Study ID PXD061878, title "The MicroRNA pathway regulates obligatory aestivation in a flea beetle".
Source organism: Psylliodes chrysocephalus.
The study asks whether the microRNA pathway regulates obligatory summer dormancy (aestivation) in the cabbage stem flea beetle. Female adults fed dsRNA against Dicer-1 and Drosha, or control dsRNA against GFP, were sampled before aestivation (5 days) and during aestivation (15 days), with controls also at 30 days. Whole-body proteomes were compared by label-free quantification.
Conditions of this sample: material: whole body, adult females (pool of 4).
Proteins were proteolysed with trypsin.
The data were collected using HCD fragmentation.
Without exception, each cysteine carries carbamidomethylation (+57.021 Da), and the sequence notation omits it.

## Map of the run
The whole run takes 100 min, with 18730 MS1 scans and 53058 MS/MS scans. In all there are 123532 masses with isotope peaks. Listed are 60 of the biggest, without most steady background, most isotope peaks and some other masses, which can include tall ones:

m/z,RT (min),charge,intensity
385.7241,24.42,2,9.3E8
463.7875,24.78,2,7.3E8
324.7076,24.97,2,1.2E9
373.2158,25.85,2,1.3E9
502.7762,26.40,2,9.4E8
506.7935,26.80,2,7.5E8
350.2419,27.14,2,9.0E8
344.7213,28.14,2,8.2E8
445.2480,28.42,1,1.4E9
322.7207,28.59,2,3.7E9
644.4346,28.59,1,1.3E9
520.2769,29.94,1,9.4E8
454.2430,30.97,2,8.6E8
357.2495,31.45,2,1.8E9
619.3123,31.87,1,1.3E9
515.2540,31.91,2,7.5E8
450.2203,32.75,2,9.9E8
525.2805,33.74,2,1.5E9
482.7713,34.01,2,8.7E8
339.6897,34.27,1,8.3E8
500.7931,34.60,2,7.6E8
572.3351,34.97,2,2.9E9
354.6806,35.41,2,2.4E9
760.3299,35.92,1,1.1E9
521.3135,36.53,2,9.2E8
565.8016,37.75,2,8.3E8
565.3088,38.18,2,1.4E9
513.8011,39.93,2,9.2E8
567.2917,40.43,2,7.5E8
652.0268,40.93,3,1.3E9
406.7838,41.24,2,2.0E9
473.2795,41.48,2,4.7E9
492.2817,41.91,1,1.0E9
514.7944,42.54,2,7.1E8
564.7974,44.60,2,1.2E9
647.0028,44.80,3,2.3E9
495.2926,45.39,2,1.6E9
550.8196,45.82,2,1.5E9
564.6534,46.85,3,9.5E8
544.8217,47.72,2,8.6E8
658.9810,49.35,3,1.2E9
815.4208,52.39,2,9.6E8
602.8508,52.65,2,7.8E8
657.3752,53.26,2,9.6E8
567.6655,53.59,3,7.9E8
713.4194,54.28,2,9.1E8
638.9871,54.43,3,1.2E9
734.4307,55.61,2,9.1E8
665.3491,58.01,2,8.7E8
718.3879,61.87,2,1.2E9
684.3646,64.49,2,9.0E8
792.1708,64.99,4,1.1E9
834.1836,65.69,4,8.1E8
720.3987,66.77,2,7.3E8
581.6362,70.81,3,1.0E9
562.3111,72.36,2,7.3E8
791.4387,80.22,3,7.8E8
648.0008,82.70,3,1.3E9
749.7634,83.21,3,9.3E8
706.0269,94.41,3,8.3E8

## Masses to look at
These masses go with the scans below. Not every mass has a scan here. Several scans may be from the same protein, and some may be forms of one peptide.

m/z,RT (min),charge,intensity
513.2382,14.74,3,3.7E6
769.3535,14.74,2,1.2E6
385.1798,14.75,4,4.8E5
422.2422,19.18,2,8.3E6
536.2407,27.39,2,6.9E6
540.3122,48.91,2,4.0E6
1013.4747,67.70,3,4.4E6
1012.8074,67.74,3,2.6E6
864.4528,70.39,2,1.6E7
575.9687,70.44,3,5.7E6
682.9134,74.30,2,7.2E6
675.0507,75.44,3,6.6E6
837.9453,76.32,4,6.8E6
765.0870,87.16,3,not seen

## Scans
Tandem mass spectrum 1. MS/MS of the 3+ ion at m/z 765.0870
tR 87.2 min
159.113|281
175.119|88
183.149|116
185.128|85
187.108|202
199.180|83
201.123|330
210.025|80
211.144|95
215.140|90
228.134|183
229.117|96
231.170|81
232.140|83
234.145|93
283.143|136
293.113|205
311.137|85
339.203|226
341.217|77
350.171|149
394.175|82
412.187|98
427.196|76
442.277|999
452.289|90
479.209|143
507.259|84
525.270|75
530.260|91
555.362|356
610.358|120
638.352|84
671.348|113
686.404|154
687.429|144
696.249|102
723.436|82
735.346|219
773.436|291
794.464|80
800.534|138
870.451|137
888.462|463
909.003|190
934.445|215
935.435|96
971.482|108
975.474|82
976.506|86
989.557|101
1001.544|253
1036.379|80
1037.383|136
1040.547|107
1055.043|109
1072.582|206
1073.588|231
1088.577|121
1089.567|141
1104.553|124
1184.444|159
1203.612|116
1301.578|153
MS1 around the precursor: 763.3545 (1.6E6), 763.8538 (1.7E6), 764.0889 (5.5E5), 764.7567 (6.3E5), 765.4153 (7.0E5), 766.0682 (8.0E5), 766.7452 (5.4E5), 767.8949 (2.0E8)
Likeliest peptide: FYTLIPAGILVGIGAAPM(ox)WASK selected as M+1
Conf.: 0.90
Source protein: UNC93-like protein (PSYICH_LOCUS305, A0A9P0G6X7)
Peak identities:
234.145  y2
283.143  a2
311.137  b2
394.175  b3-H2O
412.187  b3
507.259  b4-H2O
525.270  b4
610.358  a5
638.352  b5
671.348  y6-CH4SO
735.346  y6
870.451  y9-CH4SO
934.445  y9
1040.547  y11-CH4SO
1104.553  y11
1203.612  y12

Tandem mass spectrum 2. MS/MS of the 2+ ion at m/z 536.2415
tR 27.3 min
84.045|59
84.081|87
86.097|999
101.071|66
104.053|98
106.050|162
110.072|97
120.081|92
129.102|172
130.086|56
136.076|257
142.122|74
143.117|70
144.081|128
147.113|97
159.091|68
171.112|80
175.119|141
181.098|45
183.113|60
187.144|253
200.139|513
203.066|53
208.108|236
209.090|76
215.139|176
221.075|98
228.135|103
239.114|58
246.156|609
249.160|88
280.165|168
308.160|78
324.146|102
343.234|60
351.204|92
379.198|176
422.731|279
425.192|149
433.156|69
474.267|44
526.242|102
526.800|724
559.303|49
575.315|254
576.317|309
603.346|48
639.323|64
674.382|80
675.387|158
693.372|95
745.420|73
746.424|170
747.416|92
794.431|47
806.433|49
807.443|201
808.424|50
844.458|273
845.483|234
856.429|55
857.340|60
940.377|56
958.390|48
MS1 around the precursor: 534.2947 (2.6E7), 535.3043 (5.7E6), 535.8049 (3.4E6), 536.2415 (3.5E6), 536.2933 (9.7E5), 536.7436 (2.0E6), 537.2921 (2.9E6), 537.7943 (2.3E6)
Likeliest peptide: ITWHTPDDS
Conf.: 0.99
Source protein: Heterochromatin protein 1 (PSYICH_LOCUS5745, A0A9P0GBQ3)
Peak identities:
86.097  immonium L/I
106.050  y1
110.072  immonium H
159.091  immonium W
187.144  a2
203.066  y2-H2O
215.139  b2
221.075  y2
425.192  int. TWH
433.156  y4
526.242  int. TWHT
639.323  b5
857.340  y7
940.377  y8-H2O
958.390  y8

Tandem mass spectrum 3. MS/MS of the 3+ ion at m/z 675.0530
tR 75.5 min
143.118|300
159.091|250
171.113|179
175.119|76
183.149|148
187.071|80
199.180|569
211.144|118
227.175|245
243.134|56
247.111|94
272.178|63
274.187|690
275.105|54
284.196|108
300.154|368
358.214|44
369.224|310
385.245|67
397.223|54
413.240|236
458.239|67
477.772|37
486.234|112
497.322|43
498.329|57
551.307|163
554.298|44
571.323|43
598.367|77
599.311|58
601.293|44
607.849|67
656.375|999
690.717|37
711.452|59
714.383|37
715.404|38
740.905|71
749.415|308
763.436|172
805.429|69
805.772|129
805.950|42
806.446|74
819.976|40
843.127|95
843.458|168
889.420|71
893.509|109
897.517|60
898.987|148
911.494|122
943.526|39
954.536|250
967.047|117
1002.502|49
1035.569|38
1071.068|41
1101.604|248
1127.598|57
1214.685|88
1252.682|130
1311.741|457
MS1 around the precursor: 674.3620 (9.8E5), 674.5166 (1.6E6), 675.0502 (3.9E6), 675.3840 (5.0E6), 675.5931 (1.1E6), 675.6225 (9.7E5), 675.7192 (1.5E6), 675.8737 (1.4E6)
Likeliest peptide: ILGELWPLFGGELTKPPR
Conf.: 0.99
Source protein: ATP-binding cassette sub-family D member 3 (PSYICH_LOCUS3571, A0A9P0G7I1)
Peak identities:
143.118  int. LG-CO
159.091  immonium W
171.113  int. LG
175.119  y1
183.149  int. PL-CO
187.071  int. GE
199.180  a2
211.144  int. PL
227.175  b2
243.134  int. EL
284.196  b3
300.154  int. LGE
358.214  int. PLF
369.224  y3
385.245  a4
397.223  int. LWP
413.240  b4
477.772  y9²⁺
486.234  int. GELW
497.322  y4
551.307  y10²⁺
598.367  y5
607.849  y11²⁺
656.375  y12²⁺
711.452  y6
740.905  y13-NH3²⁺
749.415  y13²⁺
805.950  y14²⁺
806.446  y14²⁺ 13C
897.517  y8
898.987  y16²⁺
954.536  y9
1101.604  y10
1214.685  y11
1311.741  y12

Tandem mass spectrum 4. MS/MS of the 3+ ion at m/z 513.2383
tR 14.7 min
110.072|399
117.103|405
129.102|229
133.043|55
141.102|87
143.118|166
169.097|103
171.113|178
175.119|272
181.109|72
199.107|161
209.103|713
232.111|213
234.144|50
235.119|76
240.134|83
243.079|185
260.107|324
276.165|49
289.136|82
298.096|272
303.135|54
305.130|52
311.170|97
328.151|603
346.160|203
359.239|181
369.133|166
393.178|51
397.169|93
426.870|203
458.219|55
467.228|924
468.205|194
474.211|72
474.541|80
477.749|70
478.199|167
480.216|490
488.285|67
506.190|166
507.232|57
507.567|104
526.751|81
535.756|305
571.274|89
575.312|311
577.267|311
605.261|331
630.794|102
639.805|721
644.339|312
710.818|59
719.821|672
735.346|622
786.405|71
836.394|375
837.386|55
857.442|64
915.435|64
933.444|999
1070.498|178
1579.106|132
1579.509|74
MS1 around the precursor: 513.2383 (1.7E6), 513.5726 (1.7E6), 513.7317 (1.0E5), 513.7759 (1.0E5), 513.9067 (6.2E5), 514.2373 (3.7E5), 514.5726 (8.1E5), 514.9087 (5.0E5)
Likeliest peptide: VCHAHPTCSEALR
Conf.: 0.99
Source protein: Dihydrolipoyl dehydrogenase (PSYICH_LOCUS2886, A0A9P0G820)
Peak identities:
110.072  immonium H
133.043  immonium C(cam)
171.113  int. PT-CO
175.119  y1
181.109  int. HA-CO
199.107  int. PT
209.103  int. HA
232.111  a2
235.119  int. HP
260.107  b2
298.096  int. CH
303.135  b5²⁺
346.160  int. HAH
359.239  y3
369.133  int. CHA
393.178  b7-H2O²⁺
397.169  b3
426.870  y11³⁺
458.219  y8-H2O²⁺
467.228  y8²⁺
468.205  b4
480.216  y12³⁺
488.285  y4
506.190  int. CHAH
507.232  parent-H2O³⁺
507.567  parent-NH3³⁺
526.751  y9-H2O²⁺
535.756  y9²⁺
571.274  y10²⁺
575.312  y5
577.267  a5
605.261  b5
630.794  y11-H2O²⁺
639.805  y11²⁺
710.818  y12-H2O²⁺
719.821  y12²⁺
735.346  y6
836.394  y7
915.435  y8-H2O
933.444  y8
1070.498  y9

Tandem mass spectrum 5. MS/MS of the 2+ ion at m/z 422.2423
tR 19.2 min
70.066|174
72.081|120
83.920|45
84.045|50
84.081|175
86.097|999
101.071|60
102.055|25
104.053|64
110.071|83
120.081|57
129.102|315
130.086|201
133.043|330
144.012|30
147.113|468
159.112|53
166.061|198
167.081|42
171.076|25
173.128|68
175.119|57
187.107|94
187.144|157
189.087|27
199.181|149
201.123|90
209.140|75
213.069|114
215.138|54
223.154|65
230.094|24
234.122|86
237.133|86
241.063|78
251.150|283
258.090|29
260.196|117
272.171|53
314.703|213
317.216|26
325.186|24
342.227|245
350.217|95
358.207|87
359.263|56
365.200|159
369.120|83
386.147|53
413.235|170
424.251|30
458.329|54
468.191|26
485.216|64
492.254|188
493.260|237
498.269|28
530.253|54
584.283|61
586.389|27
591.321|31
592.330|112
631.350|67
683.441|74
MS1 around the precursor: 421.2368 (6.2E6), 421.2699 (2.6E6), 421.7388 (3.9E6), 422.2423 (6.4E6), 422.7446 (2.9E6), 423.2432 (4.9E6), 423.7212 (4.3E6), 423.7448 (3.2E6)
Likeliest peptide: CPQVVIK
Conf.: 0.99
Source protein: Heterochromatin protein 1 (PSYICH_LOCUS5745, A0A9P0GBQ3)
Peak identities:
70.066  immonium P
72.081  immonium V
84.045  immonium Q-NH3
84.081  immonium K-NH3
86.097  immonium L/I
101.071  immonium Q
129.102  y1-H2O
130.086  y1-NH3
133.043  a1
147.113  y1
230.094  a2
258.090  b2
260.196  y2
325.186  int. PQV
342.227  y6²⁺
359.263  y3
369.120  b3-NH3
386.147  b3
413.235  parent-H2O²⁺
424.251  int. PQVV
458.329  y4
468.191  b4-NH3
485.216  b4
584.283  b5
586.389  y5
683.441  y6

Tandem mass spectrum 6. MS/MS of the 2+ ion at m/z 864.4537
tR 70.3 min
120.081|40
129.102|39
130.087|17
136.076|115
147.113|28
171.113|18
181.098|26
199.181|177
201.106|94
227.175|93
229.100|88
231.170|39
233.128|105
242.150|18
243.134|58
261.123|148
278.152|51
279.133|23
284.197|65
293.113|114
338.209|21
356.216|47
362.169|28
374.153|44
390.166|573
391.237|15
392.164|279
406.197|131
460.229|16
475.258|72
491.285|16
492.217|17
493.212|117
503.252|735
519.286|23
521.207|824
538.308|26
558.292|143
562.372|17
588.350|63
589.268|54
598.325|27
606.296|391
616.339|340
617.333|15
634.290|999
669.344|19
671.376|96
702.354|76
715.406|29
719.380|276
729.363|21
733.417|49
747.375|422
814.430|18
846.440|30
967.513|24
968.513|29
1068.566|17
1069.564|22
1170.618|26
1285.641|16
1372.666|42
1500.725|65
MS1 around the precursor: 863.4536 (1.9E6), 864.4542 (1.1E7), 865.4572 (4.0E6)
Likeliest peptide: IIGASDTTGQLMFLMK selected as M+2
Conf.: 0.90
Source protein: Heterochromatin protein 1 (PSYICH_LOCUS5745, A0A9P0GBQ3)
Peak identities:
120.081  immonium F
129.102  y1-H2O
130.087  y1-NH3
147.113  y1
199.181  a2
227.175  b2
261.123  y2-NH3
278.152  y2
284.197  b3
391.237  y3
538.308  y4
669.344  y5
967.513  y8
968.513  y8 13C
1068.566  y9
1069.564  y9 13C

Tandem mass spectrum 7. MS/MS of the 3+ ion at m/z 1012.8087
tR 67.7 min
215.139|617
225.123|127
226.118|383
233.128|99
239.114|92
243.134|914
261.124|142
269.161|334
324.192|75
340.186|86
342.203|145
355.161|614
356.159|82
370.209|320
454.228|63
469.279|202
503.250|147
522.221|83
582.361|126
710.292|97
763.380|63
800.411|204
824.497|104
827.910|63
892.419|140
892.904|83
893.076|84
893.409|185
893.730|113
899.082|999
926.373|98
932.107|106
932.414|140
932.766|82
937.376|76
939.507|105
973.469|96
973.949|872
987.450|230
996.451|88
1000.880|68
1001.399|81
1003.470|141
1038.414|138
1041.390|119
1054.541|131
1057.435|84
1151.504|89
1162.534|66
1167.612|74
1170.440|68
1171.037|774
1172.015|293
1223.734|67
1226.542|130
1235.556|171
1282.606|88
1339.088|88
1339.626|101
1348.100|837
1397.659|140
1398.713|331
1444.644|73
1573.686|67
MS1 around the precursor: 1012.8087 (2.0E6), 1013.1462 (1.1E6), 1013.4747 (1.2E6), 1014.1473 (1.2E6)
Likeliest peptide: EIVPQEPEETDDEKDDIDDEIIVTHL
Conf.: 0.99
Source protein: UNC93-like protein (PSYICH_LOCUS305, A0A9P0G6X7)
Peak identities:
215.139  a2
225.123  b2-H2O
226.118  int. PQ
239.114  int. TH
243.134  b2
269.161  y2
324.192  b3-H2O
342.203  b3
355.161  int. PQE
370.209  y3
454.228  int. VPQE
469.279  y4
582.361  y5
763.380  y13²⁺
824.497  y7
827.910  y14²⁺
939.507  y8
1054.541  y9
1162.534  y20-NH3²⁺
1167.612  y10
1171.037  y20²⁺
1226.542  y21-H2O²⁺
1235.556  y21²⁺
1339.088  y23-H2O²⁺
1348.100  y23²⁺
1397.659  y12
1444.644  b25-NH3²⁺

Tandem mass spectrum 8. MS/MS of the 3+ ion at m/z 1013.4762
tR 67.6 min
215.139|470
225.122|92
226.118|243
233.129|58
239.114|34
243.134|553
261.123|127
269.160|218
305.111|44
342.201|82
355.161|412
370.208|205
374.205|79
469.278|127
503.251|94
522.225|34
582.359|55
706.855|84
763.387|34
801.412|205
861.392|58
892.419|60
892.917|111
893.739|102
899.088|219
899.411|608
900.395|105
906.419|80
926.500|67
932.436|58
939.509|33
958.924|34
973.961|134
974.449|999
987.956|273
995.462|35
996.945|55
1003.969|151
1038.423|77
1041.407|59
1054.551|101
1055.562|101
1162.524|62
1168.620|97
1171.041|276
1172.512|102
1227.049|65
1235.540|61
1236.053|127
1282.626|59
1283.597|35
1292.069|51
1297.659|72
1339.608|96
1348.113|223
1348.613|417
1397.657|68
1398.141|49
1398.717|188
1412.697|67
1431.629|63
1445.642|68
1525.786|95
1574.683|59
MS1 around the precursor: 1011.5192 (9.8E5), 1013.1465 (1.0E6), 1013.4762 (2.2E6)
Likeliest peptide: EIVPQEPEETDDEKDDIDDEIIVTHL selected as M+2
Conf.: 0.90
Source protein: UNC93-like protein (PSYICH_LOCUS305, A0A9P0G6X7)
Peak identities:
215.139  a2
225.122  b2-H2O
243.134  b2
269.160  y2
342.201  b3
355.161  int. PQE
370.208  y3
469.278  y4
582.359  y5
763.387  y13²⁺
939.509  y8
1054.551  y9
1055.562  y9 13C
1162.524  y20-NH3²⁺
1171.041  y20²⁺
1227.049  y21-NH3²⁺
1235.540  y21²⁺
1339.608  y23-NH3²⁺
1348.113  y23²⁺
1348.613  y23²⁺ 13C
1397.657  y12
1525.786  y13

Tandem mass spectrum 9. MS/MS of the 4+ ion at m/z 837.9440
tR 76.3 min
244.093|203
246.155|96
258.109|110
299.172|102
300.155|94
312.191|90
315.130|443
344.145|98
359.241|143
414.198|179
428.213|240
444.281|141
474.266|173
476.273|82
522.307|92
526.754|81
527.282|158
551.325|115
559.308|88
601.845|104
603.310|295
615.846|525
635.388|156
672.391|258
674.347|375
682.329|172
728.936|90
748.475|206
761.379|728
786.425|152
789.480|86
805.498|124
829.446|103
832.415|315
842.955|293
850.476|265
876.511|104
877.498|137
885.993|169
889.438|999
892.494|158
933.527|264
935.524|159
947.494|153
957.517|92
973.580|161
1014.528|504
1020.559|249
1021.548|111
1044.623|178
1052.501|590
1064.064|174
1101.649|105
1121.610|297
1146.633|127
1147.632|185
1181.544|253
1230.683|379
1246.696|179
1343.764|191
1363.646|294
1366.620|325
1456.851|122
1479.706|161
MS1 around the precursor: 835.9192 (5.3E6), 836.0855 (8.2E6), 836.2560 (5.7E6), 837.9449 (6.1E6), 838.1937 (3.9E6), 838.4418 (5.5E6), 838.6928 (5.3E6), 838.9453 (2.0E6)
Likeliest peptide: ILGTHIIGPAAGELINEAVLGQEYGASAEDIAR
Conf.: 0.99
Source protein: Dihydrolipoyl dehydrogenase (PSYICH_LOCUS2886, A0A9P0G820)
Peak identities:
244.093  int. NE
246.155  y2
258.109  int. QE
299.172  int. LGQ
300.155  int. GEL
315.130  int. NEA
359.241  y3
414.198  int. NEAV
428.213  int. INEA
474.266  y4
522.307  b5
526.754  y10²⁺
551.325  b12²⁺
603.310  y5
615.846  b13²⁺
635.388  b6
672.391  b14²⁺
674.347  y6
728.936  b15²⁺
748.475  b7
761.379  y7
805.498  b8
832.415  y8
850.476  b17²⁺
885.993  b18²⁺
889.438  y9
935.524  b19²⁺
973.580  b10
1044.623  b11
1052.501  y10
1101.649  b12
1181.544  y11
1230.683  b13
1343.764  b14
1366.620  y13
1456.851  b15
1479.706  y14

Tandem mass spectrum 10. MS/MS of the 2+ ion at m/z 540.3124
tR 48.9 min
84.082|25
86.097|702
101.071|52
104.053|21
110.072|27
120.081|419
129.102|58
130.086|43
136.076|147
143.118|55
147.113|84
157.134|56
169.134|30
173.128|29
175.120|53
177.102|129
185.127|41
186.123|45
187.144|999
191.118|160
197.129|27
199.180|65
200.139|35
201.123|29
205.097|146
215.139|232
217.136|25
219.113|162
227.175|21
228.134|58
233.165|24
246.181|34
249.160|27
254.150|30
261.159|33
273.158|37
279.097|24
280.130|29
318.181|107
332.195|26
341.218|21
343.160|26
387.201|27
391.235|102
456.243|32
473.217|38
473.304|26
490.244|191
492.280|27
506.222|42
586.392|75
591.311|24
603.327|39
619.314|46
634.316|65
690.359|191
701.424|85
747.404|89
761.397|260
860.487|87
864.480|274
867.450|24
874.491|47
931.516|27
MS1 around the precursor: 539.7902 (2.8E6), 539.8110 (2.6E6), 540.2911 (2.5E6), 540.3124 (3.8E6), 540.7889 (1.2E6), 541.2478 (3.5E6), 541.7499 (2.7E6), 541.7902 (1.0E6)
Likeliest peptide: TLYDLNLVK selected as M+1
Conf.: 0.99
Source protein: dipeptidase E (PSYICH_LOCUS7391, A0A9P0GC91)
Peak identities:
84.082  immonium K-NH3
86.097  immonium L/I
129.102  y1-H2O
130.086  y1-NH3
136.076  immonium Y
147.113  y1
187.144  a2
197.129  b2-H2O
200.139  int. LN-CO
215.139  b2
228.134  int. LN
246.181  y2
279.097  int. YD
341.218  int. LNL
343.160  int. DLN
456.243  int. DLNL
473.304  y4
506.222  int. YDLN
586.392  y5
701.424  y6
864.480  y7

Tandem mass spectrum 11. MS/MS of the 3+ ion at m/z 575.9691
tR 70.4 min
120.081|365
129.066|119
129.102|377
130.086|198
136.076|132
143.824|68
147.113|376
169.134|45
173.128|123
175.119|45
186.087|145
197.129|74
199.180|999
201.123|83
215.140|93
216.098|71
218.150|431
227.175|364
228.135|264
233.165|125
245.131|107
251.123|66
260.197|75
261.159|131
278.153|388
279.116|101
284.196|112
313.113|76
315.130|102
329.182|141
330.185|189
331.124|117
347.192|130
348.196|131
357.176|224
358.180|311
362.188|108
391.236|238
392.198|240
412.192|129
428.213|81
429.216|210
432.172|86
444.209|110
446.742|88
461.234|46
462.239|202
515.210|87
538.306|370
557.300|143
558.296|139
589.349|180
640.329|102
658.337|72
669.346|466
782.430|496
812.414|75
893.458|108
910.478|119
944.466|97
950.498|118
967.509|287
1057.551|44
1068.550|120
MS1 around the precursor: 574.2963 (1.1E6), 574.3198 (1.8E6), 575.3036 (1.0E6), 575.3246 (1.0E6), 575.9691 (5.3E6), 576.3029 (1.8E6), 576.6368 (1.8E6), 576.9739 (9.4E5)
Likeliest peptide: IIGASDTTGQLMFLMK
Conf.: 0.99
Source protein: Heterochromatin protein 1 (PSYICH_LOCUS5745, A0A9P0GBQ3)
Peak identities:
120.081  immonium F
129.066  int. GA
129.102  y1-H2O
130.086  y1-NH3
147.113  y1
186.087  int. GQ
199.180  a2
216.098  int. GAS
227.175  b2
233.165  int. FL-CO
245.131  int. LM
251.123  int. MF-CO
261.159  int. FL
278.153  y2
279.116  int. MF
284.196  b3
329.182  int. IGAS
331.124  int. GASD
391.236  y3
392.198  int. LMF
538.306  y4
640.329  b7-H2O
658.337  b7
669.346  y5
782.430  y6
893.458  y7-NH3
944.466  b10
967.509  y8
1057.551  b11
1068.550  y9

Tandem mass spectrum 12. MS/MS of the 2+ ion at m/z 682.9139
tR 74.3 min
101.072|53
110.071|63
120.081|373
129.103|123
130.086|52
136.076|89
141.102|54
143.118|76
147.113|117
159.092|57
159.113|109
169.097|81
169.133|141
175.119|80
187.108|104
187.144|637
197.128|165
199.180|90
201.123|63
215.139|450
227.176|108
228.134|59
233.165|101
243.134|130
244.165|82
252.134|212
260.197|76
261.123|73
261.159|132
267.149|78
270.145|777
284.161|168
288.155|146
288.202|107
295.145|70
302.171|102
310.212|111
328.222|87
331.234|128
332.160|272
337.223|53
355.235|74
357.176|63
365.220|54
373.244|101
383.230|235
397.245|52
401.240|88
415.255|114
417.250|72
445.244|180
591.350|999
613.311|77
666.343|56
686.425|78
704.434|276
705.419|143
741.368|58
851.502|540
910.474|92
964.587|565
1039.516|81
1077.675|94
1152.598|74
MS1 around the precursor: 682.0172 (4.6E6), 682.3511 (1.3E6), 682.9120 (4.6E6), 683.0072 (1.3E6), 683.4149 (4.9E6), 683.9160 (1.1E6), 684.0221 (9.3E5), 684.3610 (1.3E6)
Likeliest peptide: VSTILFIPYALK
Conf.: 0.99
Source protein: dipeptidase E (PSYICH_LOCUS7391, A0A9P0GC91)
Peak identities:
120.081  immonium F
129.103  y1-H2O
130.086  y1-NH3
136.076  immonium Y
147.113  y1
159.113  a2
169.097  b2-H2O
187.108  b2
187.144  int. TI-CO
197.128  int. TI-H2O
199.180  int. IL-CO
215.139  int. TI
227.176  int. IL
233.165  int. LF-CO
260.197  y2
261.123  int. PY
261.159  int. LF
270.145  b3-H2O
284.161  int. STI-H2O
288.155  b3
302.171  int. STI
310.212  int. TIL-H2O
328.222  int. TIL
331.234  y3
332.160  int. PYA
373.244  a4
383.230  b4-H2O
401.240  b4
415.255  int. STIL
445.244  int. IPYA
591.350  y5
704.434  y6
851.502  y7
964.587  y8
1077.675  y9

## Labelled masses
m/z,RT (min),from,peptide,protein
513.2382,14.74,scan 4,VCHAHPTCSEALR,Dihydrolipoyl dehydrogenase (A0A9P0G820)
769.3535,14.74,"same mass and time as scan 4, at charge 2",VCHAHPTCSEALR,Dihydrolipoyl dehydrogenase (A0A9P0G820)
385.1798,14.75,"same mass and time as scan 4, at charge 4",VCHAHPTCSEALR,Dihydrolipoyl dehydrogenase (A0A9P0G820)
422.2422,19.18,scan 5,CPQVVIK,Heterochromatin protein 1 (A0A9P0GBQ3)
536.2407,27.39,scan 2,ITWHTPDDS,Heterochromatin protein 1 (A0A9P0GBQ3)
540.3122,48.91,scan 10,TLYDLNLVK selected as M+1,dipeptidase E (A0A9P0GC91)
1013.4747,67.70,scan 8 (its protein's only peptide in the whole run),EIVPQEPEETDDEKDDIDDEIIVTHL selected as M+2,UNC93-like protein (A0A9P0G6X7) (rests on one peptide)
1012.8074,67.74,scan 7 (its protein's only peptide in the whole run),EIVPQEPEETDDEKDDIDDEIIVTHL,UNC93-like protein (A0A9P0G6X7) (rests on one peptide)
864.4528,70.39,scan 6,IIGASDTTGQLMFLMK selected as M+2,Heterochromatin protein 1 (A0A9P0GBQ3)
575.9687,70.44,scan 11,IIGASDTTGQLMFLMK,Heterochromatin protein 1 (A0A9P0GBQ3)
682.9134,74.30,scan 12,VSTILFIPYALK,dipeptidase E (A0A9P0GC91)
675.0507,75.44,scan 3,ILGELWPLFGGELTKPPR,ATP-binding cassette sub-family D member 3 (A0A9P0G7I1)
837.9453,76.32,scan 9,ILGTHIIGPAAGELINEAVLGQEYGASAEDIAR,Dihydrolipoyl dehydrogenase (A0A9P0G820)
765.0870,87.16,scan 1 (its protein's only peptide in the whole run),FYTLIPAGILVGIGAAPM(ox)WASK selected as M+1,UNC93-like protein (A0A9P0G6X7) (rests on one peptide)

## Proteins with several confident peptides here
- Scans 1, 7 and 8: 2 peptides of UNC93-like protein (PSYICH_LOCUS305, A0A9P0G6X7). These scans cover residues 166-187 and 536-561 of its 561 residues.
- Scans 2, 5, 6 and 11: 3 peptides of Heterochromatin protein 1 (PSYICH_LOCUS5745, A0A9P0GBQ3). These scans cover residues 262-277, 296-302 and 308-316 of its 316 residues.
- Scans 4 and 9: 2 peptides of Dihydrolipoyl dehydrogenase (PSYICH_LOCUS2886, A0A9P0G820). These scans cover residues 447-492 of its 506 residues.
- Scans 10 and 12: 2 peptides of dipeptidase E (PSYICH_LOCUS7391, A0A9P0GC91). These scans cover residues 49-60 and 111-119 of its 253 residues.